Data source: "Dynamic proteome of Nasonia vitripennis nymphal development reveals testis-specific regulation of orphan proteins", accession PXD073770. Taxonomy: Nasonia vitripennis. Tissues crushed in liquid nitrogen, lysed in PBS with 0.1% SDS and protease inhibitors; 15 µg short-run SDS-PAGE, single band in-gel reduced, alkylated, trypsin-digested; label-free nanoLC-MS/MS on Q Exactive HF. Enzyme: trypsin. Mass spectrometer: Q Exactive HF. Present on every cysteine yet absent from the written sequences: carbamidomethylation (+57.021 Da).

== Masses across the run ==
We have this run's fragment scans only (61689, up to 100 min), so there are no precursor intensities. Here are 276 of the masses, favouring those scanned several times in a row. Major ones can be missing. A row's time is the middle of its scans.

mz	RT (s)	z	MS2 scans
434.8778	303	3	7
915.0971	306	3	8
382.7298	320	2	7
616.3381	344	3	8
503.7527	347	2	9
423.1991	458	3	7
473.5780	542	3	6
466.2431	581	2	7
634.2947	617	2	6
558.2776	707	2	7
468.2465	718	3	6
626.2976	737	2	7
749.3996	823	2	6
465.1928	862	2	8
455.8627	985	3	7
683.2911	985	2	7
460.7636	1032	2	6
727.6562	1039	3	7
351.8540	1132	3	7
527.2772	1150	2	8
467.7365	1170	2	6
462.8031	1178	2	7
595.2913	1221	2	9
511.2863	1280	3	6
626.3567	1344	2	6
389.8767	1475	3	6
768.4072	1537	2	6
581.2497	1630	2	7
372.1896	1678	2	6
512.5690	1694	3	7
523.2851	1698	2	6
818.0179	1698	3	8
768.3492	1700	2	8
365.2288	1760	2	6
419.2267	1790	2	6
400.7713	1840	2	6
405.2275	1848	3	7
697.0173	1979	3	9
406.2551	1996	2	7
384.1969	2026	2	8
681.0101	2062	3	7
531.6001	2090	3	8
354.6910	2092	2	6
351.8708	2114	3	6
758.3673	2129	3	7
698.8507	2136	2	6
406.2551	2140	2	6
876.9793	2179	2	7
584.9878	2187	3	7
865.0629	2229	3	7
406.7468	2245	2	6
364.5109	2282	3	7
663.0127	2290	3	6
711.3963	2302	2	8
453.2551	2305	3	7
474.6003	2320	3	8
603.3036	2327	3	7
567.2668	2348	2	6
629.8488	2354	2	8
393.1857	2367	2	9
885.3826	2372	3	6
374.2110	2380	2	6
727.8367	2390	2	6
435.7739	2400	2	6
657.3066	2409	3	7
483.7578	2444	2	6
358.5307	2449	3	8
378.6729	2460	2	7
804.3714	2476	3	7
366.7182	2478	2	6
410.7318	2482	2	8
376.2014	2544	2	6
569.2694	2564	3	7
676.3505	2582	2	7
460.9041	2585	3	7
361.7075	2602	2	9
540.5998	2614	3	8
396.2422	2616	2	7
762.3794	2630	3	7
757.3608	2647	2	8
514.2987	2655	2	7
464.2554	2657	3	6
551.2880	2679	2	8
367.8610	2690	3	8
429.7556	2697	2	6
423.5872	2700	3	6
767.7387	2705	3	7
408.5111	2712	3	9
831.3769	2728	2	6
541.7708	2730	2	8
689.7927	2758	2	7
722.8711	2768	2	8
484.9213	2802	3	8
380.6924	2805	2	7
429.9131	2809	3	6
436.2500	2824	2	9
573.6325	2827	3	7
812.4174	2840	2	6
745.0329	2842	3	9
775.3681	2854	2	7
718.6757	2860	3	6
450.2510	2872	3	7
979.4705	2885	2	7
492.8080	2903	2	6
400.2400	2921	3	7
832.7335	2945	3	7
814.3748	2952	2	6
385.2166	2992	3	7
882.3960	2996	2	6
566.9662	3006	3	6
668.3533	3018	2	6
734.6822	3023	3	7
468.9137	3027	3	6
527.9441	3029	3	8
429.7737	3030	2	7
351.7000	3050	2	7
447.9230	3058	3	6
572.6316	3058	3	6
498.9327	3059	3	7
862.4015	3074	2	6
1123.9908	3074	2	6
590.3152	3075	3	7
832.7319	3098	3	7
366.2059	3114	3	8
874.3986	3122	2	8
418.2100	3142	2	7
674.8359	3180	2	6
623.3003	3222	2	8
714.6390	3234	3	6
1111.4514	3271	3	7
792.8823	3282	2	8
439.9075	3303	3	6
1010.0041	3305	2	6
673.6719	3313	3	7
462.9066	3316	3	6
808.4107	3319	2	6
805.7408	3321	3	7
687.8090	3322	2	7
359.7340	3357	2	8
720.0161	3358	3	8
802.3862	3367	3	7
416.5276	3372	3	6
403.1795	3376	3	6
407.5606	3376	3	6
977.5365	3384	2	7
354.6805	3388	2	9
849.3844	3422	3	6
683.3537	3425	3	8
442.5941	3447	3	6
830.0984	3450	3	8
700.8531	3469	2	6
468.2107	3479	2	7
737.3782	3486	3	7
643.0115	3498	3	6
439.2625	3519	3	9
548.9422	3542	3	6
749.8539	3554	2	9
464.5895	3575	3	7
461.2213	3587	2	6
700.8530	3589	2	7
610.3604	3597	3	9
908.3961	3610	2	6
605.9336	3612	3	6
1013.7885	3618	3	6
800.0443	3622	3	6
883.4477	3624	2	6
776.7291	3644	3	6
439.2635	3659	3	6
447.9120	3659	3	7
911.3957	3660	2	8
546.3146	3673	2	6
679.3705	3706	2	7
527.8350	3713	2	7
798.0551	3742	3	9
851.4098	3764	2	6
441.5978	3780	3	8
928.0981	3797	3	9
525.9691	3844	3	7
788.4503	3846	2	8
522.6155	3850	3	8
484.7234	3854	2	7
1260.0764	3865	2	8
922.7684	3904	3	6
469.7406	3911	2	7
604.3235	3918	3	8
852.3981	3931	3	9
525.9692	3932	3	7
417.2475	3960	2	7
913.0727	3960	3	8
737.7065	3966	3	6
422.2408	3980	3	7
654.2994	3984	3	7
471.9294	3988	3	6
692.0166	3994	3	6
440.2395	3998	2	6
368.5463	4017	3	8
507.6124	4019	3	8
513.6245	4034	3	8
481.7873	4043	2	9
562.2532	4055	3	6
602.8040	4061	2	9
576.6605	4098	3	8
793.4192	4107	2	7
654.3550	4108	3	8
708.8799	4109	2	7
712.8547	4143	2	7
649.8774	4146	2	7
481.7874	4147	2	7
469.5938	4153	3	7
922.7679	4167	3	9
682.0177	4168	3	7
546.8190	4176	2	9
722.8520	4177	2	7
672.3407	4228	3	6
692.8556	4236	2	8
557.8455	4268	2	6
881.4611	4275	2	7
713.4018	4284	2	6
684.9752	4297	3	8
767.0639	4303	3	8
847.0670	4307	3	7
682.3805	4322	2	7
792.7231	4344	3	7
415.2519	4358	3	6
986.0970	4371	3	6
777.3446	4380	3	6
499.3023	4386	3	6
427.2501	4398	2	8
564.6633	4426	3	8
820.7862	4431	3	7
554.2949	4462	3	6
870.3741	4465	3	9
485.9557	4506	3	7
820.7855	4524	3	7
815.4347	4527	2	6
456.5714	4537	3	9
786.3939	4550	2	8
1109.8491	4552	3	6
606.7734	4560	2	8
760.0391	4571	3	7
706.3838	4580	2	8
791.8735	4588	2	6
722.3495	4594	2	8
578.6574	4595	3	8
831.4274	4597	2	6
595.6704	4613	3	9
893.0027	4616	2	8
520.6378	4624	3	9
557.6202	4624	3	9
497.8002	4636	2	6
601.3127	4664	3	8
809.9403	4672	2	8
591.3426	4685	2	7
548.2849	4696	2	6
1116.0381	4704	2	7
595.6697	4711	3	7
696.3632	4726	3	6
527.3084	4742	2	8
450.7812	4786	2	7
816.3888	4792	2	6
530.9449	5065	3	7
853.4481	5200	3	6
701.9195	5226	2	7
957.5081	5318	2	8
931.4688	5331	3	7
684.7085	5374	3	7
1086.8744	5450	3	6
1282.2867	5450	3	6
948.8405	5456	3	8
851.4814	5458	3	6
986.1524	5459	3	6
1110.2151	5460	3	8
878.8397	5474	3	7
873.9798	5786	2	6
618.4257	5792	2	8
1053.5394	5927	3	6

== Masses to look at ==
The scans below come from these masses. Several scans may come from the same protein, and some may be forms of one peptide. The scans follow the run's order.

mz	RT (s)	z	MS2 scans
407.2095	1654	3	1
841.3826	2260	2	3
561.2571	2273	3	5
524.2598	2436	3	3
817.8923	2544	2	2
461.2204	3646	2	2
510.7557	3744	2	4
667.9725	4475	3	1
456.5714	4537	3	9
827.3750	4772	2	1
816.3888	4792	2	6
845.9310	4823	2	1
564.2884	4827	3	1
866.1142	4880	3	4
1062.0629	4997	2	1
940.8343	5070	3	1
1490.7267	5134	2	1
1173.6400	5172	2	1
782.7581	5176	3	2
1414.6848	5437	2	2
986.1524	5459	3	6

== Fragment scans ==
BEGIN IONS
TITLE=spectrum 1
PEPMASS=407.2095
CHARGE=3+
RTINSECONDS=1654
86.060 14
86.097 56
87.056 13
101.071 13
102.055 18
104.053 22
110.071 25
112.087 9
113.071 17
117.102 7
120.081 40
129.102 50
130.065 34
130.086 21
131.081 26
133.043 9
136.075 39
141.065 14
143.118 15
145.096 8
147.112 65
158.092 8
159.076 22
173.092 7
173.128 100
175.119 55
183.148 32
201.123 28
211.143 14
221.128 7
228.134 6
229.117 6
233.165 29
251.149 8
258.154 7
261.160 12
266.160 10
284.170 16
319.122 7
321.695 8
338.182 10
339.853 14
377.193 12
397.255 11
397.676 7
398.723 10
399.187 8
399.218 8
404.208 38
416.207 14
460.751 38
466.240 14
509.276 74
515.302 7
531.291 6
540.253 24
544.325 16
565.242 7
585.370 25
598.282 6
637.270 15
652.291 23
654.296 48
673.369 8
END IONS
First choice: KTADMEFLHK (95%)
Source protein: Uncharacterized protein (A0A7M7IX93)
Peaks accounted for:
| m/z | ion |
|---|---|
| 147.112 | y1 |
| 86.097 | L/I immonium |
| 129.102 | y1-H2O |
| 120.081 | F immonium |
| 110.071 | H immonium |
| 104.053 | M immonium |
| 130.086 | y1-NH3 |
| 102.055 | E immonium |
| 544.325 | y4 |
| 284.170 | y2 |
| 416.207 | b4 |
| 397.255 | y3 |
| 266.160 | y2-H2O |
| 399.187 | b4-NH3 |
| 673.369 | y5 |

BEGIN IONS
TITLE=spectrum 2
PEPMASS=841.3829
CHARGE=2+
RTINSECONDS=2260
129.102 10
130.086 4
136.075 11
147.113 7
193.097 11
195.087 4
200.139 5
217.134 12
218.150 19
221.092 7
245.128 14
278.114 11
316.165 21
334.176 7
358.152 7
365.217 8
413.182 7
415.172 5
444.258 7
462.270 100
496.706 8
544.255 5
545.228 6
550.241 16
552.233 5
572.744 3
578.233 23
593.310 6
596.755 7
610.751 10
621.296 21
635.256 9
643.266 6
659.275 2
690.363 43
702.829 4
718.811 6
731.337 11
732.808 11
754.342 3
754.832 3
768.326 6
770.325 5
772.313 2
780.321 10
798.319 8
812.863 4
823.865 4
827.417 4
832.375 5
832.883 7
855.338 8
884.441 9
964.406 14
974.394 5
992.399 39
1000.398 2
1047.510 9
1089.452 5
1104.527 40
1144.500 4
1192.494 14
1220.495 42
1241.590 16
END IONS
First choice: GYGYHGYGHPMPFAK (99%)
Source protein: a variant or close relative of Uncharacterized protein (A0A7M7IX93)
Peaks accounted for:
| m/z | ion |
|---|---|
| 462.270 | y4 |
| 690.363 | y6 |
| 1220.495 | b11 |
| 1104.527 | y10 |
| 992.399 | b9 |
| 578.233 | b5 |
| 621.296 | y11^2 |
| 316.165 | int PFA |
| 218.150 | y2 |
| 550.241 | a5 |
| 1241.590 | y11 |
| 1192.494 | a11 |
| 245.128 | int PF |
| 964.406 | a9 |
| 217.134 | int PF-CO |
| 731.337 | y13^2 |
| 136.075 | Y immonium |
| 193.097 | a2 |
| 278.114 | b3 |
| 732.808 | b13^2 |
| 129.102 | y1-H2O |
| 610.751 | b11^2 |
| 635.256 | b6 |
| 884.441 | y8 |
| 1047.510 | y9 |
| 798.319 | b7 |
| 496.706 | b9^2 |
| 855.338 | b8 |
| 365.217 | y3 |
| 147.113 | y1 |
| 832.883 | parent-H2O^2 iso1 |
| 221.092 | b2 |
| 444.258 | y4-H2O |
| 358.152 | int GYH |
| 545.228 | b10^2 |
| 768.326 | b14^2 |
| 593.310 | y5 |
| 770.325 | a7 |
| 1089.452 | b10 |
| 200.139 | y2-H2O |
| 974.394 | b9-H2O |
| 415.172 | int GYHG |
| 832.375 | parent-H2O^2 |
| 544.255 | y10-NH3^2 |
| 702.829 | y12^2 |
| 195.087 | int HG |
| 827.417 | y7 |
| 812.863 | y14^2 |
| 130.086 | y1-NH3 |
| 659.275 | b12^2 |

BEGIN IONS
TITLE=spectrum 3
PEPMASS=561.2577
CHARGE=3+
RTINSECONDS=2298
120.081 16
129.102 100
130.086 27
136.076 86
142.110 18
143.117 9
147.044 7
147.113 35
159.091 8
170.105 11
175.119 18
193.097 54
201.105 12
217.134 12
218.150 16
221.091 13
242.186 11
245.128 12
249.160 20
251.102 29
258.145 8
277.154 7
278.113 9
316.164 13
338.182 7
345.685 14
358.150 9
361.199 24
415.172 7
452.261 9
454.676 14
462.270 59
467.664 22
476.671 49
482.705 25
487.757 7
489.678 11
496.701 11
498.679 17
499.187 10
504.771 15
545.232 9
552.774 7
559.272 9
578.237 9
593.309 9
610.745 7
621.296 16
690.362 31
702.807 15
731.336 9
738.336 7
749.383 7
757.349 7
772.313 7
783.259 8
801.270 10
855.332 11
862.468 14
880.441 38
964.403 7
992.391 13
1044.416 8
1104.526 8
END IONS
The same neutral mass as scan 2, in a different charge state. Recurring here: scan 2's y1, y2, y4, y5, y6, y10, y11^2 and y13^2.
First choice: GYGYHGYGHPMPFAK (99%)
Source protein: a variant or close relative of Uncharacterized protein (A0A7M7IX93)
Peaks accounted for:
| m/z | ion |
|---|---|
| 129.102 | y1-H2O |
| 136.076 | Y immonium |
| 462.270 | y4 |
| 193.097 | a2 |
| 147.113 | y1 |
| 690.362 | y6 |
| 130.086 | y1-NH3 |
| 120.081 | F immonium |
| 218.150 | y2 |
| 621.296 | y11^2 |
| 345.685 | y6^2 |
| 992.391 | b9 |
| 316.164 | int PFA |
| 221.091 | b2 |
| 217.134 | int PF-CO |
| 245.128 | int PF |
| 496.701 | b9^2 |
| 855.332 | b8 |
| 278.113 | b3 |
| 358.150 | int GYH |
| 578.237 | b5 |
| 731.336 | y13^2 |
| 545.232 | b10^2 |
| 593.309 | y5 |
| 1104.526 | y10 |
| 964.403 | a9 |
| 415.172 | int GYHG |
| 552.774 | y10^2 |
| 610.745 | b11^2 |

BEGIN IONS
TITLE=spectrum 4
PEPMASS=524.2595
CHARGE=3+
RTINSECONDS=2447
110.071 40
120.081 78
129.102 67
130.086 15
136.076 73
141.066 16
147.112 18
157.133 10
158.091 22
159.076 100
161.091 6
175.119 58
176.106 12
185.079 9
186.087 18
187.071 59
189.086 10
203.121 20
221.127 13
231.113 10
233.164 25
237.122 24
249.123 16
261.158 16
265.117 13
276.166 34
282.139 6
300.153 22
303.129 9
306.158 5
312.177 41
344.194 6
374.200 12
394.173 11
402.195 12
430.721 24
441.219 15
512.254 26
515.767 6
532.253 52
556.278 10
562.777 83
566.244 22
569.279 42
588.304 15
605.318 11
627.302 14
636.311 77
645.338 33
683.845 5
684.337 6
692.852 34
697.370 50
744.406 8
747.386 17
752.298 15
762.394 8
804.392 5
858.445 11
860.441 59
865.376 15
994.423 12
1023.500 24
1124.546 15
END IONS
First choice: DALFTYYKQEHR (99%)
Source protein: Uncharacterized protein (A0A7M7IX93)
Peaks accounted for:
| m/z | ion |
|---|---|
| 159.076 | a2 |
| 562.777 | y8^2 |
| 120.081 | F immonium |
| 636.311 | y9^2 |
| 136.076 | Y immonium |
| 860.441 | y6 |
| 187.071 | b2 |
| 175.119 | y1 |
| 697.370 | y5 |
| 569.279 | y4 |
| 312.177 | y2 |
| 110.071 | H immonium |
| 692.852 | y10^2 |
| 512.254 | y7^2 |
| 233.164 | int LF-CO |
| 1023.500 | y7 |
| 430.721 | y6^2 |
| 237.122 | int TY-CO |
| 300.153 | b3 |
| 158.091 | y1-NH3 |
| 249.123 | int FT |
| 261.158 | int LF |
| 441.219 | y3 |
| 1124.546 | y8 |
| 627.302 | y9-H2O^2 |
| 265.117 | int TY |
| 221.127 | int FT-CO |
| 231.113 | int FT-H2O |
| 556.278 | int TYYK |
| 684.337 | y10-NH3^2 |
| 683.845 | y10-H2O^2 |

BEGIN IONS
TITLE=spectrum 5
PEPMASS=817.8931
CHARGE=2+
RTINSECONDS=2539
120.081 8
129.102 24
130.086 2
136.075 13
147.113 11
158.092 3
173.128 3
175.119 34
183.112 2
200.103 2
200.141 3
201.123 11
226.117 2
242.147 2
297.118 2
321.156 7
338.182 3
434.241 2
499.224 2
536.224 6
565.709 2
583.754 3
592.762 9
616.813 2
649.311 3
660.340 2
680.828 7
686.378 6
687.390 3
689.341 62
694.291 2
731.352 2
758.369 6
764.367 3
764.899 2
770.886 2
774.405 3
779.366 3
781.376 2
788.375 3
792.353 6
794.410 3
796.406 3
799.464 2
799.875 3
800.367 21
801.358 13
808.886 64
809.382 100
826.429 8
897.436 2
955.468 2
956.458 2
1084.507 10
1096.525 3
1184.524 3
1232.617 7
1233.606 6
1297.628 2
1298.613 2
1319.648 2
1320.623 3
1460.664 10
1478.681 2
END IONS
First choice: QEHREEMMLLYR (99%)
Source protein: Uncharacterized protein (A0A7M7IX93)
Peaks accounted for:
| m/z | ion |
|---|---|
| 809.382 | parent-NH3^2 |
| 808.886 | parent-H2O^2 |
| 689.341 | y10^2 |
| 175.119 | y1 |
| 136.075 | Y immonium |
| 1460.664 | b11 |
| 1084.507 | y8 |
| 592.762 | b9^2 |
| 826.429 | y6 |
| 321.156 | y2-NH3 |
| 680.828 | y10-NH3^2 |
| 536.224 | b8^2 |
| 649.311 | b10^2 |
| 1184.524 | b9 |
| 338.182 | y2 |
| 583.754 | b9-H2O^2 |
| 158.092 | y1-NH3 |
| 955.468 | y7 |
| 1297.628 | b10 |
| 434.241 | y3-NH3 |

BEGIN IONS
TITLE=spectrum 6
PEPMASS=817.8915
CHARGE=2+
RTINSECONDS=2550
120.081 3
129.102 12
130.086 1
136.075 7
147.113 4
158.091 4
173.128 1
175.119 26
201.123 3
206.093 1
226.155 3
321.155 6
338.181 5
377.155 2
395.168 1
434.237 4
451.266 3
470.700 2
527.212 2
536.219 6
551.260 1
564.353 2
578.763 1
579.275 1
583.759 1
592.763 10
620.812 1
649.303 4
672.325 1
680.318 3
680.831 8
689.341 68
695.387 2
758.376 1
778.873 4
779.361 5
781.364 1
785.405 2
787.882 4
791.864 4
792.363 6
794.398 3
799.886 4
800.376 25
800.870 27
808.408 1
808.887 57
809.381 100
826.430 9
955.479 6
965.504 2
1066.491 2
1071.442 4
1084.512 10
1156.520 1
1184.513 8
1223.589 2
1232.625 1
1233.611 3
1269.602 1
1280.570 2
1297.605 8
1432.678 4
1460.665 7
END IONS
The same precursor as scan 5 and at about the same time. Shared peaks include scan 5's b10^2, b11, y1, y2, y6, y7, y8 and y10^2.
First choice: QEHREEMMLLYR (99%)
Source protein: Uncharacterized protein (A0A7M7IX93)
Peaks accounted for:
| m/z | ion |
|---|---|
| 809.381 | parent-NH3^2 |
| 689.341 | y10^2 |
| 808.887 | parent-H2O^2 |
| 175.119 | y1 |
| 592.763 | b9^2 |
| 1084.512 | y8 |
| 826.430 | y6 |
| 680.831 | y10-NH3^2 |
| 1297.605 | b10 |
| 1184.513 | b9 |
| 136.075 | Y immonium |
| 1460.665 | b11 |
| 321.155 | y2-NH3 |
| 955.479 | y7 |
| 536.219 | b8^2 |
| 338.181 | y2 |
| 1071.442 | b8 |
| 1432.678 | a11 |
| 649.303 | b10^2 |
| 158.091 | y1-NH3 |
| 434.237 | y3-NH3 |
| 680.318 | b5 |
| 451.266 | y3 |
| 1280.570 | b10-NH3 |
| 564.353 | y4 |
| 377.155 | b3-H2O |
| 1223.589 | y9-NH3 |
| 1066.491 | y8-H2O |
| 470.700 | b7^2 |
| 527.212 | b8-H2O^2 |
| 695.387 | y5 |
| 1156.520 | a9 |
| 583.759 | b9-H2O^2 |
| 620.812 | y9^2 |
| 1269.602 | a10 |
| 551.260 | b4 |
| 395.168 | b3 |

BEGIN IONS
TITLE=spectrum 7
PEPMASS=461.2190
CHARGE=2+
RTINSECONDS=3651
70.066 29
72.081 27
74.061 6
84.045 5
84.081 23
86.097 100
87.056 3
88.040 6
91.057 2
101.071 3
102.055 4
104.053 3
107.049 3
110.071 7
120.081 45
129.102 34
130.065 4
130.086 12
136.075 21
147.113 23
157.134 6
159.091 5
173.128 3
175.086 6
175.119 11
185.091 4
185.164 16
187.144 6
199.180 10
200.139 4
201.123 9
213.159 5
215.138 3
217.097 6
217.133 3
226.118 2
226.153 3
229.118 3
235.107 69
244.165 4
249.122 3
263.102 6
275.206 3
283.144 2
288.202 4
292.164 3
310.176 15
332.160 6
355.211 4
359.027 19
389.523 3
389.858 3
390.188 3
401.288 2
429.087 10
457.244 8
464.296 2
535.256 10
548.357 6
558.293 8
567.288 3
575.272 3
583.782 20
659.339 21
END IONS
First choice: DFTTFYK (90%)
Source protein: Uncharacterized protein (A0A7M7IX93)
Peaks accounted for:
| m/z | ion |
|---|---|
| 235.107 | a2 |
| 120.081 | F immonium |
| 129.102 | y1-H2O |
| 147.113 | y1 |
| 84.081 | K-NH3 immonium |
| 136.075 | Y immonium |
| 659.339 | y5 |
| 310.176 | y2 |
| 130.086 | y1-NH3 |
| 457.244 | y3 |
| 558.293 | y4 |
| 74.061 | T immonium |
| 88.040 | a1 |
| 263.102 | b2 |
| 292.164 | y2-H2O |

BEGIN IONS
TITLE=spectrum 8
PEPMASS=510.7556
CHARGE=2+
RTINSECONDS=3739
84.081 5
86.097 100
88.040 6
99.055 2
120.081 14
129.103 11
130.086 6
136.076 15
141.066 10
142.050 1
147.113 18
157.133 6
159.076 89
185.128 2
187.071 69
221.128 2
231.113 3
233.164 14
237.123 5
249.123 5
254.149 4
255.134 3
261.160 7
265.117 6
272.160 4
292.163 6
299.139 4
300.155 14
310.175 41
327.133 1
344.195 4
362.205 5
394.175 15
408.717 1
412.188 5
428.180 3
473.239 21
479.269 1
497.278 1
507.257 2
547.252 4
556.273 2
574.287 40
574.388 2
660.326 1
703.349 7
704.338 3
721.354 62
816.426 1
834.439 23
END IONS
Relative to scan 4, the neutral mass is about 550.26 Da lighter. The peaks in common include that scan's b2 and b3. Moved by the same mass: scan 4's y5 to 147.113 (y1 here), y6 to 310.175 (y2 here), y7 to 473.239 (y3 here), y8 to 574.287 (y4 here).
First choice: DALFTYYK (99%)
Source protein: Uncharacterized protein (A0A7M7IX93)
Peaks accounted for:
| m/z | ion |
|---|---|
| 86.097 | L/I immonium |
| 159.076 | a2 |
| 187.071 | b2 |
| 721.354 | y5 |
| 310.175 | y2 |
| 574.287 | y4 |
| 834.439 | y6 |
| 473.239 | y3 |
| 147.113 | y1 |
| 394.175 | int FTY-H2O |
| 136.076 | Y immonium |
| 120.081 | F immonium |
| 233.164 | int LF-CO |
| 300.155 | b3 |
| 129.103 | y1-H2O |
| 703.349 | y5-H2O |
| 261.160 | int LF |
| 265.117 | int TY |
| 157.133 | int AL-CO |
| 130.086 | y1-NH3 |
| 88.040 | a1 |
| 292.163 | y2-H2O |
| 84.081 | K-NH3 immonium |
| 412.188 | int FTY |
| 249.123 | int FT |
| 362.205 | int LFT |
| 237.123 | int TY-CO |
| 299.139 | int YY-CO |
| 344.195 | int LFT-H2O |
| 272.160 | a3 |
| 231.113 | int FT-H2O |
| 428.180 | int TYY |
| 556.273 | y4-H2O |
| 221.128 | int FT-CO |
| 185.128 | int AL |
| 816.426 | y6-H2O |
| 327.133 | int YY |
| 408.717 | y6-H2O^2 |

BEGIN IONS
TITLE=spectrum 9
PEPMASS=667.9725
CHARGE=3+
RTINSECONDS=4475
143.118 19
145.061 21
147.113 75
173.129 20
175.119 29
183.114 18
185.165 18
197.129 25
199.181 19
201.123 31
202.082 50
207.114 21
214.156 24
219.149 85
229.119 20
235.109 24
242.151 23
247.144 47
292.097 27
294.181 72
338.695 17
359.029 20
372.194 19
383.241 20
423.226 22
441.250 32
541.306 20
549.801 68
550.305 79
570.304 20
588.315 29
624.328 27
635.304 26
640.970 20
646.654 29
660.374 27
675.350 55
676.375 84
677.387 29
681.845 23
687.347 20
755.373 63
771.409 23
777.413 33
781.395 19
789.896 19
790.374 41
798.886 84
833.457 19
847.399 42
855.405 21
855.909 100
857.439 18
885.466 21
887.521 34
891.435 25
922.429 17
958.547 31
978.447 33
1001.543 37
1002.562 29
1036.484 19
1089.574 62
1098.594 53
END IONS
First choice: SGM[Oxidation]NSFDRLSTDSFFFK (99%)
Source protein: a variant or close relative of Uncharacterized protein (A0A7M7IX93)
Peaks accounted for:
| m/z | ion |
|---|---|
| 855.909 | y14^2 |
| 798.886 | y13^2 |
| 147.113 | y1 |
| 294.181 | y2 |
| 755.373 | y12^2 |
| 675.350 | y5 |
| 847.399 | y14-NH3^2 |
| 790.374 | y6 |
| 978.447 | y8 |
| 441.250 | y3 |
| 588.315 | y4 |
| 624.328 | y10^2 |
| 292.097 | b3 |
| 891.435 | y7 |
| 681.845 | y11^2 |
| 145.061 | b2 |
| 570.304 | y4-H2O |

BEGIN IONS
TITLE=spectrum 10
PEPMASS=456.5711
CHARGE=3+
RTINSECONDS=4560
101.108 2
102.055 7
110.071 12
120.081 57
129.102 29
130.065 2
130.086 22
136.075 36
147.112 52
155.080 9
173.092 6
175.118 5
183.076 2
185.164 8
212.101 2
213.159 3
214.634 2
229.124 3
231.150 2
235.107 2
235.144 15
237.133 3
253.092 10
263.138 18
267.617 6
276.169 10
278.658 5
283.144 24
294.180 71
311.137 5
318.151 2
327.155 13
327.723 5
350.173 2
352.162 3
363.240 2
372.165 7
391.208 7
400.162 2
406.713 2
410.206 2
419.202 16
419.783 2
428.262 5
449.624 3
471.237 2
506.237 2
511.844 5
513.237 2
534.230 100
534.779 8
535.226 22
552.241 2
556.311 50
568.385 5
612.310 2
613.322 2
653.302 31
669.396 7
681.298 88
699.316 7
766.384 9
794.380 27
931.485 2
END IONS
First choice: EAVHDFLVYFK (99%)
Source protein: Uncharacterized protein (A0A7M7IX93)
Peaks accounted for:
| m/z | ion |
|---|---|
| 534.230 | b5-H2O |
| 681.298 | b6-H2O |
| 294.180 | y2 |
| 120.081 | F immonium |
| 147.112 | y1 |
| 556.311 | y4 |
| 136.075 | Y immonium |
| 129.102 | y1-H2O |
| 794.380 | b7-H2O |
| 283.144 | int YF-CO |
| 130.086 | y1-NH3 |
| 263.138 | int VY |
| 419.202 | b4-H2O |
| 235.144 | int VY-CO |
| 110.071 | H immonium |
| 276.169 | y2-H2O |
| 253.092 | int HD |
| 534.779 | y8^2 |
| 185.164 | int LV-CO |
| 699.316 | b6 |
| 669.396 | y5 |
| 102.055 | a1 |
| 173.092 | a2 |
| 267.617 | b5-H2O^2 |
| 311.137 | int YF |
| 278.658 | y4^2 |
| 352.162 | int VHD |
| 237.133 | int VH |
| 229.124 | y3^2 |
| 213.159 | int LV |
| 400.162 | int HDF |
| 183.076 | b2-H2O |
| 931.485 | y7 |
| 101.108 | K immonium |
| 552.241 | b5 |
| 410.206 | int VYF |

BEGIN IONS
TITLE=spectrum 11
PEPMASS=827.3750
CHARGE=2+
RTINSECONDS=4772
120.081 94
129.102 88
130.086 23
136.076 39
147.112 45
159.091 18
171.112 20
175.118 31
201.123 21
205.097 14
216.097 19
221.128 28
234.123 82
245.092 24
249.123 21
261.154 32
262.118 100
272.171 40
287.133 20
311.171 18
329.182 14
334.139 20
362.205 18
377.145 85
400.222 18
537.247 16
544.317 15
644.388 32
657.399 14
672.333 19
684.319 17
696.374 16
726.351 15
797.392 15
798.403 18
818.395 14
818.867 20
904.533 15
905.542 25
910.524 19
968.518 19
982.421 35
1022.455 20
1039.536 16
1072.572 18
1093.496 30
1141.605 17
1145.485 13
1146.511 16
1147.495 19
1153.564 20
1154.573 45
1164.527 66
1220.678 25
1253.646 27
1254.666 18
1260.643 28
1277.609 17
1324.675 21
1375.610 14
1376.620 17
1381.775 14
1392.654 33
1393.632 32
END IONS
First choice: NFDIAANVDYFTNK plus a sodium ion in place of a proton (+21.982 Da), site not determined (90%)
Source protein: Uncharacterized protein (A0A7M7IX93)
Peaks accounted for:
| m/z | ion |
|---|---|
| 262.118 | b2 |
| 120.081 | F immonium |
| 129.102 | y1-H2O |
| 377.145 | b3 |
| 234.123 | a2 |
| 1164.527 | y10 |
| 147.112 | y1 |
| 136.076 | Y immonium |
| 982.421 | b9 |
| 261.154 | y2 |
| 1093.496 | y9 |
| 221.128 | int FT-CO |
| 245.092 | b2-NH3 |
| 130.086 | y1-NH3 |
| 249.123 | int FT |
| 1022.455 | y8 |
| 818.867 | parent-NH3^2 |
| 216.097 | int TN |
| 672.333 | y5 |
| 1147.495 | y10-NH3 |
| 362.205 | y3 |
| 1277.609 | y11 |
| 1146.511 | y10-H2O |
| 1145.485 | b10 |

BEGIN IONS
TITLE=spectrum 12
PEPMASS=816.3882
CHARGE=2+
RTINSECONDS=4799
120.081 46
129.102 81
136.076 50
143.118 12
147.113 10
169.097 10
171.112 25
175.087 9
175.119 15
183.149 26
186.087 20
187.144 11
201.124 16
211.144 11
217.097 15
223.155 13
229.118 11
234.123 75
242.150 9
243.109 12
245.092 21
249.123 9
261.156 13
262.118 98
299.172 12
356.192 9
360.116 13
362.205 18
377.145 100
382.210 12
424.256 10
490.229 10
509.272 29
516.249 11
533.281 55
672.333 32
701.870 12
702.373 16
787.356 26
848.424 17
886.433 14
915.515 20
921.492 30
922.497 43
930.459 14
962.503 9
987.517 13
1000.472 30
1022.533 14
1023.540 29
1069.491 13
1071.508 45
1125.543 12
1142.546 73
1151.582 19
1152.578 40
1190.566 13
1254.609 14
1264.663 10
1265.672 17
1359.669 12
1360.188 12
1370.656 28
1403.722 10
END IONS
Against scan 11, the neutral mass is about 21.97 Da lighter. Shared peaks include scan 11's b2, b3, y1, y2, y3 and y5. Moved by the same mass: that scan's y8 to 1000.472, y9 to 1071.508, y10 to 1142.546.
First choice: NFDIAANVDYFTNK (99%)
Source protein: Uncharacterized protein (A0A7M7IX93)
Peaks accounted for:
| m/z | ion |
|---|---|
| 377.145 | b3 |
| 262.118 | b2 |
| 129.102 | y1-H2O |
| 234.123 | a2 |
| 1142.546 | y10 |
| 136.076 | Y immonium |
| 120.081 | F immonium |
| 1071.508 | y9 |
| 672.333 | y5 |
| 1000.472 | y8 |
| 509.272 | y4 |
| 1370.656 | y12 |
| 787.356 | y6 |
| 245.092 | b2-NH3 |
| 186.087 | int AN |
| 362.205 | y3 |
| 201.124 | int DI-CO |
| 886.433 | y7 |
| 360.116 | b3-NH3 |
| 261.156 | y2 |
| 229.118 | int DI |
| 147.113 | y1 |
| 490.229 | b4 |
| 249.123 | int FT |
| 356.192 | int AANV |

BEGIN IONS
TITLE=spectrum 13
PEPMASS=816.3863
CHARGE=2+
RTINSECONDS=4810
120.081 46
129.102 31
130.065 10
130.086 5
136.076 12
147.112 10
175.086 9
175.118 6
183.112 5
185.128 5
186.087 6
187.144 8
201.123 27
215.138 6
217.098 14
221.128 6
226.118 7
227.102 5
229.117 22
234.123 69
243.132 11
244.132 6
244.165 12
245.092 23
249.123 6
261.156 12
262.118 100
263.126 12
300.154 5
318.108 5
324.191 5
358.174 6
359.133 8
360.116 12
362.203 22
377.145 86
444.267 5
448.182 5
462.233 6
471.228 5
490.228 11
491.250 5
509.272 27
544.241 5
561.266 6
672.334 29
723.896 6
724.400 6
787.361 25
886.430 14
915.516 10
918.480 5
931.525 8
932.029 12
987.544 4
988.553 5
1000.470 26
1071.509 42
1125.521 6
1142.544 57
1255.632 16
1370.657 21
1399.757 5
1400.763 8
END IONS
The same precursor as scan 12 and at about the same time. The peaks in common include scan 12's y4, y5, y6, y7, y8, y9, y10 and y12.
First choice: NFDIAANVDYFTNK (99%)
Source protein: Uncharacterized protein (A0A7M7IX93)
Peaks accounted for:
| m/z | ion |
|---|---|
| 262.118 | b2 |
| 377.145 | b3 |
| 234.123 | a2 |
| 1142.544 | y10 |
| 120.081 | F immonium |
| 1071.509 | y9 |
| 129.102 | y1-H2O |
| 672.334 | y5 |
| 509.272 | y4 |
| 201.123 | int DI-CO |
| 1000.470 | y8 |
| 787.361 | y6 |
| 245.092 | b2-NH3 |
| 362.203 | y3 |
| 229.117 | int DI |
| 1370.657 | y12 |
| 1255.632 | y11 |
| 886.430 | y7 |
| 360.116 | b3-NH3 |
| 136.076 | Y immonium |
| 261.156 | y2 |
| 490.228 | b4 |
| 147.112 | y1 |
| 359.133 | b3-H2O |
| 244.132 | y2-NH3 |
| 561.266 | b5 |
| 186.087 | int AN |
| 462.233 | a4 |
| 1125.521 | y10-NH3 |
| 221.128 | int FT-CO |
| 249.123 | int FT |
| 300.154 | int DIA |
| 185.128 | int IA |
| 130.086 | y1-NH3 |
| 544.241 | b5-NH3 |

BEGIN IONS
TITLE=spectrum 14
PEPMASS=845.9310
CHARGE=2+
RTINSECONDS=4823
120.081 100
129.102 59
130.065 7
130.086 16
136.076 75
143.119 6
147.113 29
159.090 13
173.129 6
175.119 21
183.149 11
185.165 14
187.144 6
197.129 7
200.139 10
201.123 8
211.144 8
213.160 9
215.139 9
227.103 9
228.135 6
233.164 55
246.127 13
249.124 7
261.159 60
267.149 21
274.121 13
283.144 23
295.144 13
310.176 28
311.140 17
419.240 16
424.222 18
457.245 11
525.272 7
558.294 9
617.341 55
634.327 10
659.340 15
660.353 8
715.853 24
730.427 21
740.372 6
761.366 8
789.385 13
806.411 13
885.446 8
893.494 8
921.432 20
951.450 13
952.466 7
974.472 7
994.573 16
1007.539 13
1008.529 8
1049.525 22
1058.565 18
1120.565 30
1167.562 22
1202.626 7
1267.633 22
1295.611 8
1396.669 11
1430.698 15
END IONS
Compared with scan 7, the neutral mass is about 769.42 Da heavier. The peaks in common include that scan's y1, y2, y3, y4 and y5.
First choice: LFYFAKDFTTFYK (99%)
Source protein: Uncharacterized protein (A0A7M7IX93)
Peaks accounted for:
| m/z | ion |
|---|---|
| 120.081 | F immonium |
| 136.076 | Y immonium |
| 261.159 | b2 |
| 129.102 | y1-H2O |
| 233.164 | a2 |
| 1120.565 | y9 |
| 147.113 | y1 |
| 310.176 | y2 |
| 715.853 | y11^2 |
| 283.144 | int FY-CO |
| 1049.525 | y8 |
| 1267.633 | y10 |
| 921.432 | y7 |
| 424.222 | b3 |
| 311.140 | int FY |
| 130.086 | y1-NH3 |
| 659.340 | y5 |
| 1430.698 | y11 |
| 806.411 | y6 |
| 789.385 | y12^2 |
| 457.245 | y3 |
| 200.139 | int AK |
| 558.294 | y4 |
| 885.446 | b7 |
| 249.124 | int FT |
| 525.272 | y8^2 |

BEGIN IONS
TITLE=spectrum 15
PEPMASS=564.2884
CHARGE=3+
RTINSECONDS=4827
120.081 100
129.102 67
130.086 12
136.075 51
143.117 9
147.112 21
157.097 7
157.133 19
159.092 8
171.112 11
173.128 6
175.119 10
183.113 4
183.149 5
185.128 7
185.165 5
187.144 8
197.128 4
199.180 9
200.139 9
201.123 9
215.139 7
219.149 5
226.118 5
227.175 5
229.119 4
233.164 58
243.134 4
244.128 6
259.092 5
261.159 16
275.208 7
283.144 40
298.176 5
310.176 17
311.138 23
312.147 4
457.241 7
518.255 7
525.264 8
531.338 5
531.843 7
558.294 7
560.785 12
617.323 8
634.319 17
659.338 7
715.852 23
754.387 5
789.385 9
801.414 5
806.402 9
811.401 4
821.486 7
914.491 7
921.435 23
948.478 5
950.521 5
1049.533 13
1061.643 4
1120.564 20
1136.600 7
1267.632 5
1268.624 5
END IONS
The same neutral mass as scan 14, in a different charge state and at about the same time. The peaks in common include scan 14's y6, y7, y8, y8^2, y9, y10, y11^2 and y12^2.
First choice: LFYFAKDFTTFYK (99%)
Source protein: Uncharacterized protein (A0A7M7IX93)
Peaks accounted for:
| m/z | ion |
|---|---|
| 120.081 | F immonium |
| 129.102 | y1-H2O |
| 233.164 | a2 |
| 136.075 | Y immonium |
| 283.144 | int FY-CO |
| 715.852 | y11^2 |
| 921.435 | y7 |
| 311.138 | int FY |
| 147.112 | y1 |
| 1120.564 | y9 |
| 310.176 | y2 |
| 634.319 | y10^2 |
| 261.159 | b2 |
| 1049.533 | y8 |
| 130.086 | y1-NH3 |
| 560.785 | y9^2 |
| 200.139 | int AK |
| 806.402 | y6 |
| 789.385 | y12^2 |
| 525.264 | y8^2 |
| 457.241 | y3 |
| 558.294 | y4 |
| 659.338 | y5 |
| 244.128 | int KD |
| 1268.624 | y10 iso1 |
| 1267.632 | y10 |

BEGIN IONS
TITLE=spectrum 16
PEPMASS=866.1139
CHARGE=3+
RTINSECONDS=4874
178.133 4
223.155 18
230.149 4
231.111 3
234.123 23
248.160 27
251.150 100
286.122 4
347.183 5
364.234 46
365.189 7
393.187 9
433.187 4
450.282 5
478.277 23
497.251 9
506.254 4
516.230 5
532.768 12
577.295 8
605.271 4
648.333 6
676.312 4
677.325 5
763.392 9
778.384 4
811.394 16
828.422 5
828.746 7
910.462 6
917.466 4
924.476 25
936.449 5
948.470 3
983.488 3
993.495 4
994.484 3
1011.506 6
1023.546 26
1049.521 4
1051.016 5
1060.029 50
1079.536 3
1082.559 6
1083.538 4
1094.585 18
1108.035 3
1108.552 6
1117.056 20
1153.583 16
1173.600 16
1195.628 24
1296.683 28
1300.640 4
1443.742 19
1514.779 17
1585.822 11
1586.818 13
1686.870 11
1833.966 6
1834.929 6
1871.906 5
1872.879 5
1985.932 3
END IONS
First choice: IHINPGMFTAAFTTAVIYREDTK (99%)
Source protein: Uncharacterized protein (A0A7M7IX93)
Peaks accounted for:
| m/z | ion |
|---|---|
| 251.150 | b2 |
| 1060.029 | y19^2 |
| 364.234 | b3 |
| 1296.683 | y11 |
| 248.160 | y2 |
| 1023.546 | y8 |
| 924.476 | y7 |
| 1195.628 | y10 |
| 478.277 | b4 |
| 1117.056 | y20^2 |
| 1443.742 | y12 |
| 1094.585 | y9 |
| 223.155 | a2 |
| 1514.779 | y13 |
| 811.394 | y6 |
| 1153.583 | b11 |
| 1173.600 | y21^2 |
| 1586.818 | y14 iso1 |
| 532.768 | b10-H2O^2 |
| 1585.822 | y14 |
| 1686.870 | y15 |
| 497.251 | b9-H2O^2 |
| 763.392 | b7 |
| 577.295 | b11^2 |
| 1011.506 | b9 |
| 648.333 | y5 |
| 1082.559 | b10 |
| 910.462 | b8 |
| 450.282 | a4 |
| 1051.016 | y19-H2O^2 |
| 828.422 | b16-NH3^2 |
| 433.187 | int PGMF |
| 993.495 | b9-H2O |
| 917.466 | y16^2 |
| 778.384 | b15-H2O^2 |
| 286.122 | int PGM |
| 230.149 | y2-H2O |
| 506.254 | b9^2 |
| 1300.640 | b12 |
| 605.271 | int PGMFTA |
| 1108.035 | y20-H2O^2 |
| 994.484 | b9-NH3 |

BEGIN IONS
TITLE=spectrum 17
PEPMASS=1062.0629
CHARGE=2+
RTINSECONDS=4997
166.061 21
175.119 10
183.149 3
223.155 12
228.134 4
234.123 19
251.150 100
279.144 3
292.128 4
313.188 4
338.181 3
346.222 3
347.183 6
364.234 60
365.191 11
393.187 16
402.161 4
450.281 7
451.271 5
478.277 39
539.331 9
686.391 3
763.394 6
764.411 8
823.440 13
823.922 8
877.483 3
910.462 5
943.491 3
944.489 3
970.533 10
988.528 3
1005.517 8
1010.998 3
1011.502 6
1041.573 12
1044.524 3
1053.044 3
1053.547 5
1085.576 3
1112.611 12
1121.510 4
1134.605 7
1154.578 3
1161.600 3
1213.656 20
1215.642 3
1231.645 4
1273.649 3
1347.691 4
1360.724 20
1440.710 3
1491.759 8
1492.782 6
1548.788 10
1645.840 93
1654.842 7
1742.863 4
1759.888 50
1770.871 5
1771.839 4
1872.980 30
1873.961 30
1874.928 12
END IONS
Relative to scan 16, this peptide measures about 473.21 Da lighter. The peaks in common include scan 16's b2, b3, b4, b7, b8 and b9. Shifted by that mass: that scan's y5 to 175.119 (y1 here), y6 to 338.181 (y2 here), y7 to 451.271 (y3 here), y12 to 970.533 (y8 here), y13 to 1041.573 (y9 here).
First choice: IHINPGMFTAAFTTAVIYR (99%)
Source protein: Uncharacterized protein (A0A7M7IX93)
Peaks accounted for:
| m/z | ion |
|---|---|
| 251.150 | b2 |
| 1645.840 | y15 |
| 364.234 | b3 |
| 1759.888 | y16 |
| 478.277 | b4 |
| 1872.980 | y17 |
| 1360.724 | y12 |
| 1213.656 | y11 |
| 223.155 | a2 |
| 1112.611 | y10 |
| 1041.573 | y9 |
| 365.191 | int HIN |
| 1548.788 | y14 |
| 970.533 | y8 |
| 175.119 | y1 |
| 1005.517 | y18^2 |
| 1491.759 | y13 |
| 450.281 | a4 |
| 1654.842 | b16-H2O |
| 1011.502 | b9 |
| 763.394 | b7 |
| 1053.547 | parent-NH3^2 |
| 451.271 | y3 |
| 910.462 | b8 |
| 228.134 | int IN |
| 1742.863 | y16-NH3 |
| 338.181 | y2 |
| 1053.044 | parent-H2O^2 |
| 346.222 | b3-H2O |

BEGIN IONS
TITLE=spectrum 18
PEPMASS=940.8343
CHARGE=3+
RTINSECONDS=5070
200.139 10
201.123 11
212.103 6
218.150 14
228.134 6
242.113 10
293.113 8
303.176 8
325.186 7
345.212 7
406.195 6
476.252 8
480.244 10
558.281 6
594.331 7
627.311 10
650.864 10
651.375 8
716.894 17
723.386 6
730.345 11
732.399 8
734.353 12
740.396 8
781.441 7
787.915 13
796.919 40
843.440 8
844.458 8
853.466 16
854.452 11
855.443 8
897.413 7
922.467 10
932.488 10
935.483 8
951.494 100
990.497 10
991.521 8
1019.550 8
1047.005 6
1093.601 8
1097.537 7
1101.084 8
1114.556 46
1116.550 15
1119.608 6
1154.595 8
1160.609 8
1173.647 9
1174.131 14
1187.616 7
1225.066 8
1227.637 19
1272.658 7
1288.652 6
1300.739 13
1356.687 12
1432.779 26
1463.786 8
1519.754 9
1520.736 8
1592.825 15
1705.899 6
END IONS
First choice: EDTKYIRLPAIYEIYPNLFFDAK as its M+1 isotope (99%)
Source protein: Uncharacterized protein (A0A7M7IX93)
Peaks accounted for:
| m/z | ion |
|---|---|
| 951.494 | y8 |
| 1114.556 | y9 |
| 796.919 | b13^2 |
| 1227.637 | y10 |
| 853.466 | b14^2 |
| 1592.825 | b13 |
| 218.150 | y2 |
| 1300.739 | b11 |
| 787.915 | b13-H2O^2 |
| 734.353 | int PNLFFD |
| 1356.687 | y11 |
| 854.452 | y7 |
| 201.123 | y2-NH3 |
| 650.864 | b11^2 |
| 627.311 | y5 |
| 200.139 | y2-H2O |
| 480.244 | y4 |
| 1519.754 | y12 |
| 1173.647 | y19^2 |
| 476.252 | y8^2 |
| 1463.786 | b12 |
| 732.399 | b12^2 |
| 293.113 | int YE |
| 844.458 | b14-H2O^2 |
| 1019.550 | b8 |
| 843.440 | y14-H2O^2 |
| 740.396 | y6 |
| 594.331 | b10^2 |
| 325.186 | int PNL |
| 1097.537 | y9-NH3 |
| 1705.899 | b14 |
| 212.103 | int PN |
| 723.386 | b12-H2O^2 |
| 228.134 | int NL |
| 406.195 | int IYE |

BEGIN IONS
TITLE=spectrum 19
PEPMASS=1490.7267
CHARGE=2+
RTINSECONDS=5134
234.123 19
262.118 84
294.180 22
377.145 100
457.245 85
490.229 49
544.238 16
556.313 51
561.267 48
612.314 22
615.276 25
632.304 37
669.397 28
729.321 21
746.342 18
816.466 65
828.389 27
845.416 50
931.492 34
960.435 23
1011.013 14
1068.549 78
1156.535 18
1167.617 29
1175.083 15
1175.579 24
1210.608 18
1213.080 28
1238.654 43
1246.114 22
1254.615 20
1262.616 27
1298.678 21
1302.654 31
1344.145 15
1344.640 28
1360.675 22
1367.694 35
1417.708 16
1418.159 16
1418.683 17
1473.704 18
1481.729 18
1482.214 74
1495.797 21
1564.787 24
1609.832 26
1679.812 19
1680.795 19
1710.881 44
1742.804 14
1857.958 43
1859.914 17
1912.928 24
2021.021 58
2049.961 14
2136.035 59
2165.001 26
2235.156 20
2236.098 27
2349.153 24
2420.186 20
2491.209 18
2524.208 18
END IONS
Relative to scan 12, this peptide measures about 1348.68 Da heavier. The peaks in common include scan 12's b2, b3 and b4. Shifted by that mass: that scan's y1 to 1495.797 (y12 here), y2 to 1609.832 (y13 here), y3 to 1710.881 (y14 here), y4 to 1857.958 (y15 here), y5 to 2021.021 (y16 here).
First choice: NFDIAANVDYFTNKEAVHDFLVYFK (99%)
Source protein: Uncharacterized protein (A0A7M7IX93)
Peaks accounted for:
| m/z | ion |
|---|---|
| 377.145 | b3 |
| 457.245 | y3 |
| 262.118 | b2 |
| 1068.549 | y8 |
| 1482.214 | parent-NH3^2 |
| 816.466 | y6 |
| 2136.035 | y17 |
| 2021.021 | y16 |
| 556.313 | y4 |
| 845.416 | b8 |
| 490.229 | b4 |
| 561.267 | b5 |
| 1710.881 | y14 |
| 1238.654 | y10 |
| 1857.958 | y15 |
| 632.304 | b6 |
| 1367.694 | y11 |
| 931.492 | y7 |
| 1302.654 | y22^2 |
| 1167.617 | y9 |
| 1344.640 | b23^2 iso1 |
| 1213.080 | b21^2 |
| 669.397 | y5 |
| 1262.616 | b22^2 |
| 828.389 | b8-NH3 |
| 1609.832 | y13 |
| 2165.001 | b19 |
| 615.276 | b6-NH3 |
| 1175.579 | y19^2 iso1 |
| 1912.928 | b17 |
| 2349.153 | y19 |
| 960.435 | b9 |
| 1246.114 | y21^2 |
| 294.180 | y2 |
| 1495.797 | y12 |
| 729.321 | b7-NH3 |
| 2420.186 | y20 |
| 234.123 | a2 |
| 746.342 | b7 |
| 1481.729 | parent-H2O^2 |
| 1210.608 | y20^2 |
| 2491.209 | y21 |
| 2524.208 | b22 |
| 1156.535 | b20^2 |
| 544.238 | b5-NH3 |
| 1175.083 | y19^2 |
| 1344.145 | b23^2 |
| 2049.961 | b18 |
| 1742.804 | b15 |
| 1011.013 | y16^2 |

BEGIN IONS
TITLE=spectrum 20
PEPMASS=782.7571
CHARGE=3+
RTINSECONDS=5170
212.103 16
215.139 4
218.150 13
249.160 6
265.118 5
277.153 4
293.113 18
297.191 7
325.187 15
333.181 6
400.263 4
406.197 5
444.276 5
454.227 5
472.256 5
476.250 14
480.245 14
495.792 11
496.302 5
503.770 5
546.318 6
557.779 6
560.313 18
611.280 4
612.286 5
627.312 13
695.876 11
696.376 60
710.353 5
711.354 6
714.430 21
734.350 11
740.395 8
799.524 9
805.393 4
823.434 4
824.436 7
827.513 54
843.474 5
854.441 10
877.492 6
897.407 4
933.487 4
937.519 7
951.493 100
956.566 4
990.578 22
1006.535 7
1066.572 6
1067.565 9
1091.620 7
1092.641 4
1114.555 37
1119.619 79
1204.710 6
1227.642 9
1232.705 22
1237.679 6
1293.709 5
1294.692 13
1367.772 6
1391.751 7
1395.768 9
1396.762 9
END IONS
First choice: YIRLPAIYEIYPNLFFDAK (99%)
Source protein: Uncharacterized protein (A0A7M7IX93)
Peaks accounted for:
| m/z | ion |
|---|---|
| 951.493 | y8 |
| 1119.619 | b9 |
| 827.513 | b7 |
| 1114.555 | y9 |
| 990.578 | b8 |
| 1232.705 | b10 |
| 714.430 | b6 |
| 560.313 | b9^2 |
| 293.113 | int YE |
| 212.103 | int PN |
| 325.187 | int PNL |
| 476.250 | y8^2 |
| 480.245 | y4 |
| 627.312 | y5 |
| 218.150 | y2 |
| 495.792 | b8^2 |
| 734.350 | int PNLFFD |
| 854.441 | y7 |
| 1227.642 | y10 |
| 1396.762 | b11 iso1 |
| 1395.768 | b11 |
| 740.395 | y6 |
| 1091.620 | a9 |
| 1204.710 | a10 |
| 1367.772 | a11 |
| 249.160 | a2 |
| 557.779 | y9^2 |
| 265.118 | int YE-CO |
| 406.197 | int IYE |
| 472.256 | int PNLF |
| 933.487 | y8-H2O |
| 277.153 | b2 |

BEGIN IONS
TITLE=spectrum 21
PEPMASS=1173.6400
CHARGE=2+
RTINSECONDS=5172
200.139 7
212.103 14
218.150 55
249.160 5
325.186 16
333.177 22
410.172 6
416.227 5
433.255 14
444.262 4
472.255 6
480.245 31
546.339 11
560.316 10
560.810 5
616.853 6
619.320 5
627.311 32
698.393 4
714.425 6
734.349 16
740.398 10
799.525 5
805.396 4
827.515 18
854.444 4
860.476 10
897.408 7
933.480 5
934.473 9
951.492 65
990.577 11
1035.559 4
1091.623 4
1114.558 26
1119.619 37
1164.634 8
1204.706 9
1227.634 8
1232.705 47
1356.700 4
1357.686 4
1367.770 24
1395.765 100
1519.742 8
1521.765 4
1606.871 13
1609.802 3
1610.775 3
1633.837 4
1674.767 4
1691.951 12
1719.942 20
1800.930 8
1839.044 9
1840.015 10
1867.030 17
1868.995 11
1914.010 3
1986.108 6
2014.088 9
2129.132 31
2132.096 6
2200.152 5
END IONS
Same neutral mass as scan 20, at another charge and at about the same time. Shared peaks include scan 20's y2, y4, y5, y6, y7, y8, y9 and y10.
First choice: YIRLPAIYEIYPNLFFDAK (90%)
Source protein: Uncharacterized protein (A0A7M7IX93)
Peaks accounted for:
| m/z | ion |
|---|---|
| 1395.765 | b11 |
| 951.492 | y8 |
| 218.150 | y2 |
| 1232.705 | b10 |
| 1119.619 | b9 |
| 627.311 | y5 |
| 2129.132 | b17 |
| 480.245 | y4 |
| 1114.558 | y9 |
| 1367.770 | a11 |
| 333.177 | y3 |
| 1719.942 | b14 |
| 827.515 | b7 |
| 1867.030 | b15 |
| 734.349 | int PNLFFD |
| 325.186 | int PNL |
| 433.255 | b3 |
| 212.103 | int PN |
| 1606.871 | b13 |
| 1691.951 | a14 |
| 990.577 | b8 |
| 546.339 | b4 |
| 740.398 | y6 |
| 860.476 | b14^2 |
| 560.316 | b9^2 |
| 2014.088 | b16 |
| 1204.706 | a10 |
| 934.473 | y8-NH3 |
| 1800.930 | y15 |
| 1227.634 | y10 |
| 1164.634 | parent-H2O^2 |
| 1519.742 | y12 |
| 200.139 | y2-H2O |
| 616.853 | b10^2 |
| 410.172 | int FFD |
| 472.255 | int PNLF |
| 714.425 | b6 |
| 416.227 | b3-NH3 |
| 933.480 | y8-H2O |
| 619.320 | int PNLFF |
| 249.160 | a2 |
| 2200.152 | b18 |
| 1356.700 | y11 |
| 698.393 | b11^2 |
| 854.444 | y7 |
| 1091.623 | a9 |
| 1035.559 | y17^2 |
| 1914.010 | y16 |

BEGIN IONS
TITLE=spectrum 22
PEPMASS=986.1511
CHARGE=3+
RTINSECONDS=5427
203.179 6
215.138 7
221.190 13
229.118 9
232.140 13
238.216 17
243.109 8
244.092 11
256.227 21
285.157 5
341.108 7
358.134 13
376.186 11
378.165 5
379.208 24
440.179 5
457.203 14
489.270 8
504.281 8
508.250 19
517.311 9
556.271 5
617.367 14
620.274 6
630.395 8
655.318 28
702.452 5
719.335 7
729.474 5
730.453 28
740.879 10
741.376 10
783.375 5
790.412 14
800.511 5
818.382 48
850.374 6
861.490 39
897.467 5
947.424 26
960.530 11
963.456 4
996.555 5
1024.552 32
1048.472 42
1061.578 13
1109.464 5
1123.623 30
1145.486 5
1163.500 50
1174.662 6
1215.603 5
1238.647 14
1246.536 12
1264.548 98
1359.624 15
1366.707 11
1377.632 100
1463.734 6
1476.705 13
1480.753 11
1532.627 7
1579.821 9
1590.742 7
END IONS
First choice: KIFDLLMYVDQNVLTDTEYFEFGR (99%)
Source protein: Uncharacterized protein (A0A7M7IX93)
Peaks accounted for:
| m/z | ion |
|---|---|
| 1377.632 | y11 |
| 1264.548 | y10 |
| 1163.500 | y9 |
| 818.382 | y6 |
| 1048.472 | y8 |
| 861.490 | b7 |
| 1024.552 | b8 |
| 1123.623 | b9 |
| 655.318 | y5 |
| 730.453 | b6 |
| 947.424 | y7 |
| 379.208 | y3 |
| 508.250 | y4 |
| 1359.624 | y11-H2O |
| 1238.647 | b10 |
| 457.203 | int VDQN |
| 790.412 | b13^2 |
| 617.367 | b5 |
| 232.140 | y2 |
| 1476.705 | y12 |
| 358.134 | int DQN |
| 1246.536 | y10-H2O |
| 244.092 | int DQ |
| 1480.753 | b12 |
| 376.186 | int IFD |
| 1366.707 | b11 |
| 741.376 | b12^2 iso1 |
| 740.879 | b12^2 |
| 1579.821 | b13 |
| 229.118 | int DL |
| 504.281 | b4 |
| 243.109 | int QN |
| 489.270 | int IFDL |
| 1590.742 | y13 |
| 215.138 | int LT |
| 1463.734 | b12-NH3 |
| 1145.486 | y9-H2O |
| 996.555 | a8 |
| 440.179 | int EYF |
| 702.452 | a6 |
| 378.165 | int YVD |

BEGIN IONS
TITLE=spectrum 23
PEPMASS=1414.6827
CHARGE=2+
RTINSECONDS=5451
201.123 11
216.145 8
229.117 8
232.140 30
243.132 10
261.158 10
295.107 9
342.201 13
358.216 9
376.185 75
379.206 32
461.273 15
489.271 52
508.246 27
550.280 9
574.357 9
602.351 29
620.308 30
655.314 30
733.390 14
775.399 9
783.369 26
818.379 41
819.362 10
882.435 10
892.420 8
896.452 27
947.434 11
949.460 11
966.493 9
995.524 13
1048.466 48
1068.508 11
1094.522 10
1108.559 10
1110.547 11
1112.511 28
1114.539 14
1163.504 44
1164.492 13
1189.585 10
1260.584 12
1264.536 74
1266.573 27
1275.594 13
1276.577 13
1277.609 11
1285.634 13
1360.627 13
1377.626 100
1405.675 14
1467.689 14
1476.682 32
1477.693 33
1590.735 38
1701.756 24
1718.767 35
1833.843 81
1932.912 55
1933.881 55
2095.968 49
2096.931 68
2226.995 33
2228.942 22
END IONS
Compared with scan 22, the neutral mass is about 128.08 Da lighter. Shared peaks include scan 22's y6, y7, y8, y9, y10, y11, y12 and y13. Moved by the same mass: scan 22's b8 to 896.452 (b7 here), b9 to 995.524 (b8 here), b10 to 1110.547 (b9 here).
First choice: IFDLLMYVDQNVLTDTEYFEFGR (99%)
Source protein: Uncharacterized protein (A0A7M7IX93)
Peaks accounted for:
| m/z | ion |
|---|---|
| 1377.626 | y11 |
| 1833.843 | y15 |
| 376.185 | b3 |
| 1264.536 | y10 |
| 1932.912 | y16 |
| 489.271 | b4 |
| 2095.968 | y17 |
| 1048.466 | y8 |
| 1163.504 | y9 |
| 818.379 | y6 |
| 1590.735 | y13 |
| 1718.767 | y14 |
| 1477.693 | y12 iso1 |
| 2226.995 | y18 |
| 1476.682 | y12 |
| 379.206 | y3 |
| 655.314 | y5 |
| 232.140 | y2 |
| 602.351 | b5 |
| 896.452 | b7 |
| 508.246 | y4 |
| 1701.756 | y14-NH3 |
| 461.273 | a4 |
| 1405.675 | parent-H2O^2 |
| 733.390 | b6 |
| 342.201 | int DLL |
| 1275.594 | y21-H2O^2 |
| 995.524 | b8 |
| 201.123 | int DL-CO |
| 1110.547 | b9 |
| 947.434 | y7 |
| 261.158 | b2 |
| 574.357 | a5 |
| 358.216 | int LLM |
| 295.107 | int MY |
| 229.117 | int DL |

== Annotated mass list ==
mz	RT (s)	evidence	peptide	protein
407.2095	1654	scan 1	KTADMEFLHK	Uncharacterized protein (A0A7M7IX93)
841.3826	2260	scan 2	GYGYHGYGHPMPFAK	a variant or close relative of Uncharacterized protein (A0A7M7IX93)
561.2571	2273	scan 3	GYGYHGYGHPMPFAK	a variant or close relative of Uncharacterized protein (A0A7M7IX93)
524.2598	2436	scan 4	DALFTYYKQEHR	Uncharacterized protein (A0A7M7IX93)
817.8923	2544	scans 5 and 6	QEHREEMMLLYR	Uncharacterized protein (A0A7M7IX93)
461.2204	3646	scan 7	DFTTFYK	Uncharacterized protein (A0A7M7IX93)
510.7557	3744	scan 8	DALFTYYK	Uncharacterized protein (A0A7M7IX93)
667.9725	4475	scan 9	SGM[Oxidation]NSFDRLSTDSFFFK	a variant or close relative of Uncharacterized protein (A0A7M7IX93)
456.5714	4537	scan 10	EAVHDFLVYFK	Uncharacterized protein (A0A7M7IX93)
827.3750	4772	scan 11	NFDIAANVDYFTNK + a sodium ion in place of a proton (+21.982 Da) (site open)	Uncharacterized protein (A0A7M7IX93)
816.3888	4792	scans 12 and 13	NFDIAANVDYFTNK	Uncharacterized protein (A0A7M7IX93)
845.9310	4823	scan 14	LFYFAKDFTTFYK	Uncharacterized protein (A0A7M7IX93)
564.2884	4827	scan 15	LFYFAKDFTTFYK	Uncharacterized protein (A0A7M7IX93)
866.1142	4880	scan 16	IHINPGMFTAAFTTAVIYREDTK	Uncharacterized protein (A0A7M7IX93)
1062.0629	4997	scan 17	IHINPGMFTAAFTTAVIYR	Uncharacterized protein (A0A7M7IX93)
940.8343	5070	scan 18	EDTKYIRLPAIYEIYPNLFFDAK as its M+1 isotope	Uncharacterized protein (A0A7M7IX93)
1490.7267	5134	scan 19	NFDIAANVDYFTNKEAVHDFLVYFK	Uncharacterized protein (A0A7M7IX93)
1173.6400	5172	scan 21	YIRLPAIYEIYPNLFFDAK	Uncharacterized protein (A0A7M7IX93)
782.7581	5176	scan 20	YIRLPAIYEIYPNLFFDAK	Uncharacterized protein (A0A7M7IX93)
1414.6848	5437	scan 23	IFDLLMYVDQNVLTDTEYFEFGR	Uncharacterized protein (A0A7M7IX93)
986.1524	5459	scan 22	KIFDLLMYVDQNVLTDTEYFEFGR	Uncharacterized protein (A0A7M7IX93)

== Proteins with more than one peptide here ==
- Scans 1, 2, 3, 4, 5, 6, 7, 8, 9, 10, 11, 12, 13, 14, 15, 16, 17, 18, 19, 20, 21, 22 and 23: 17 peptides of Uncharacterized protein (A0A7M7IX93) or of its close relatives.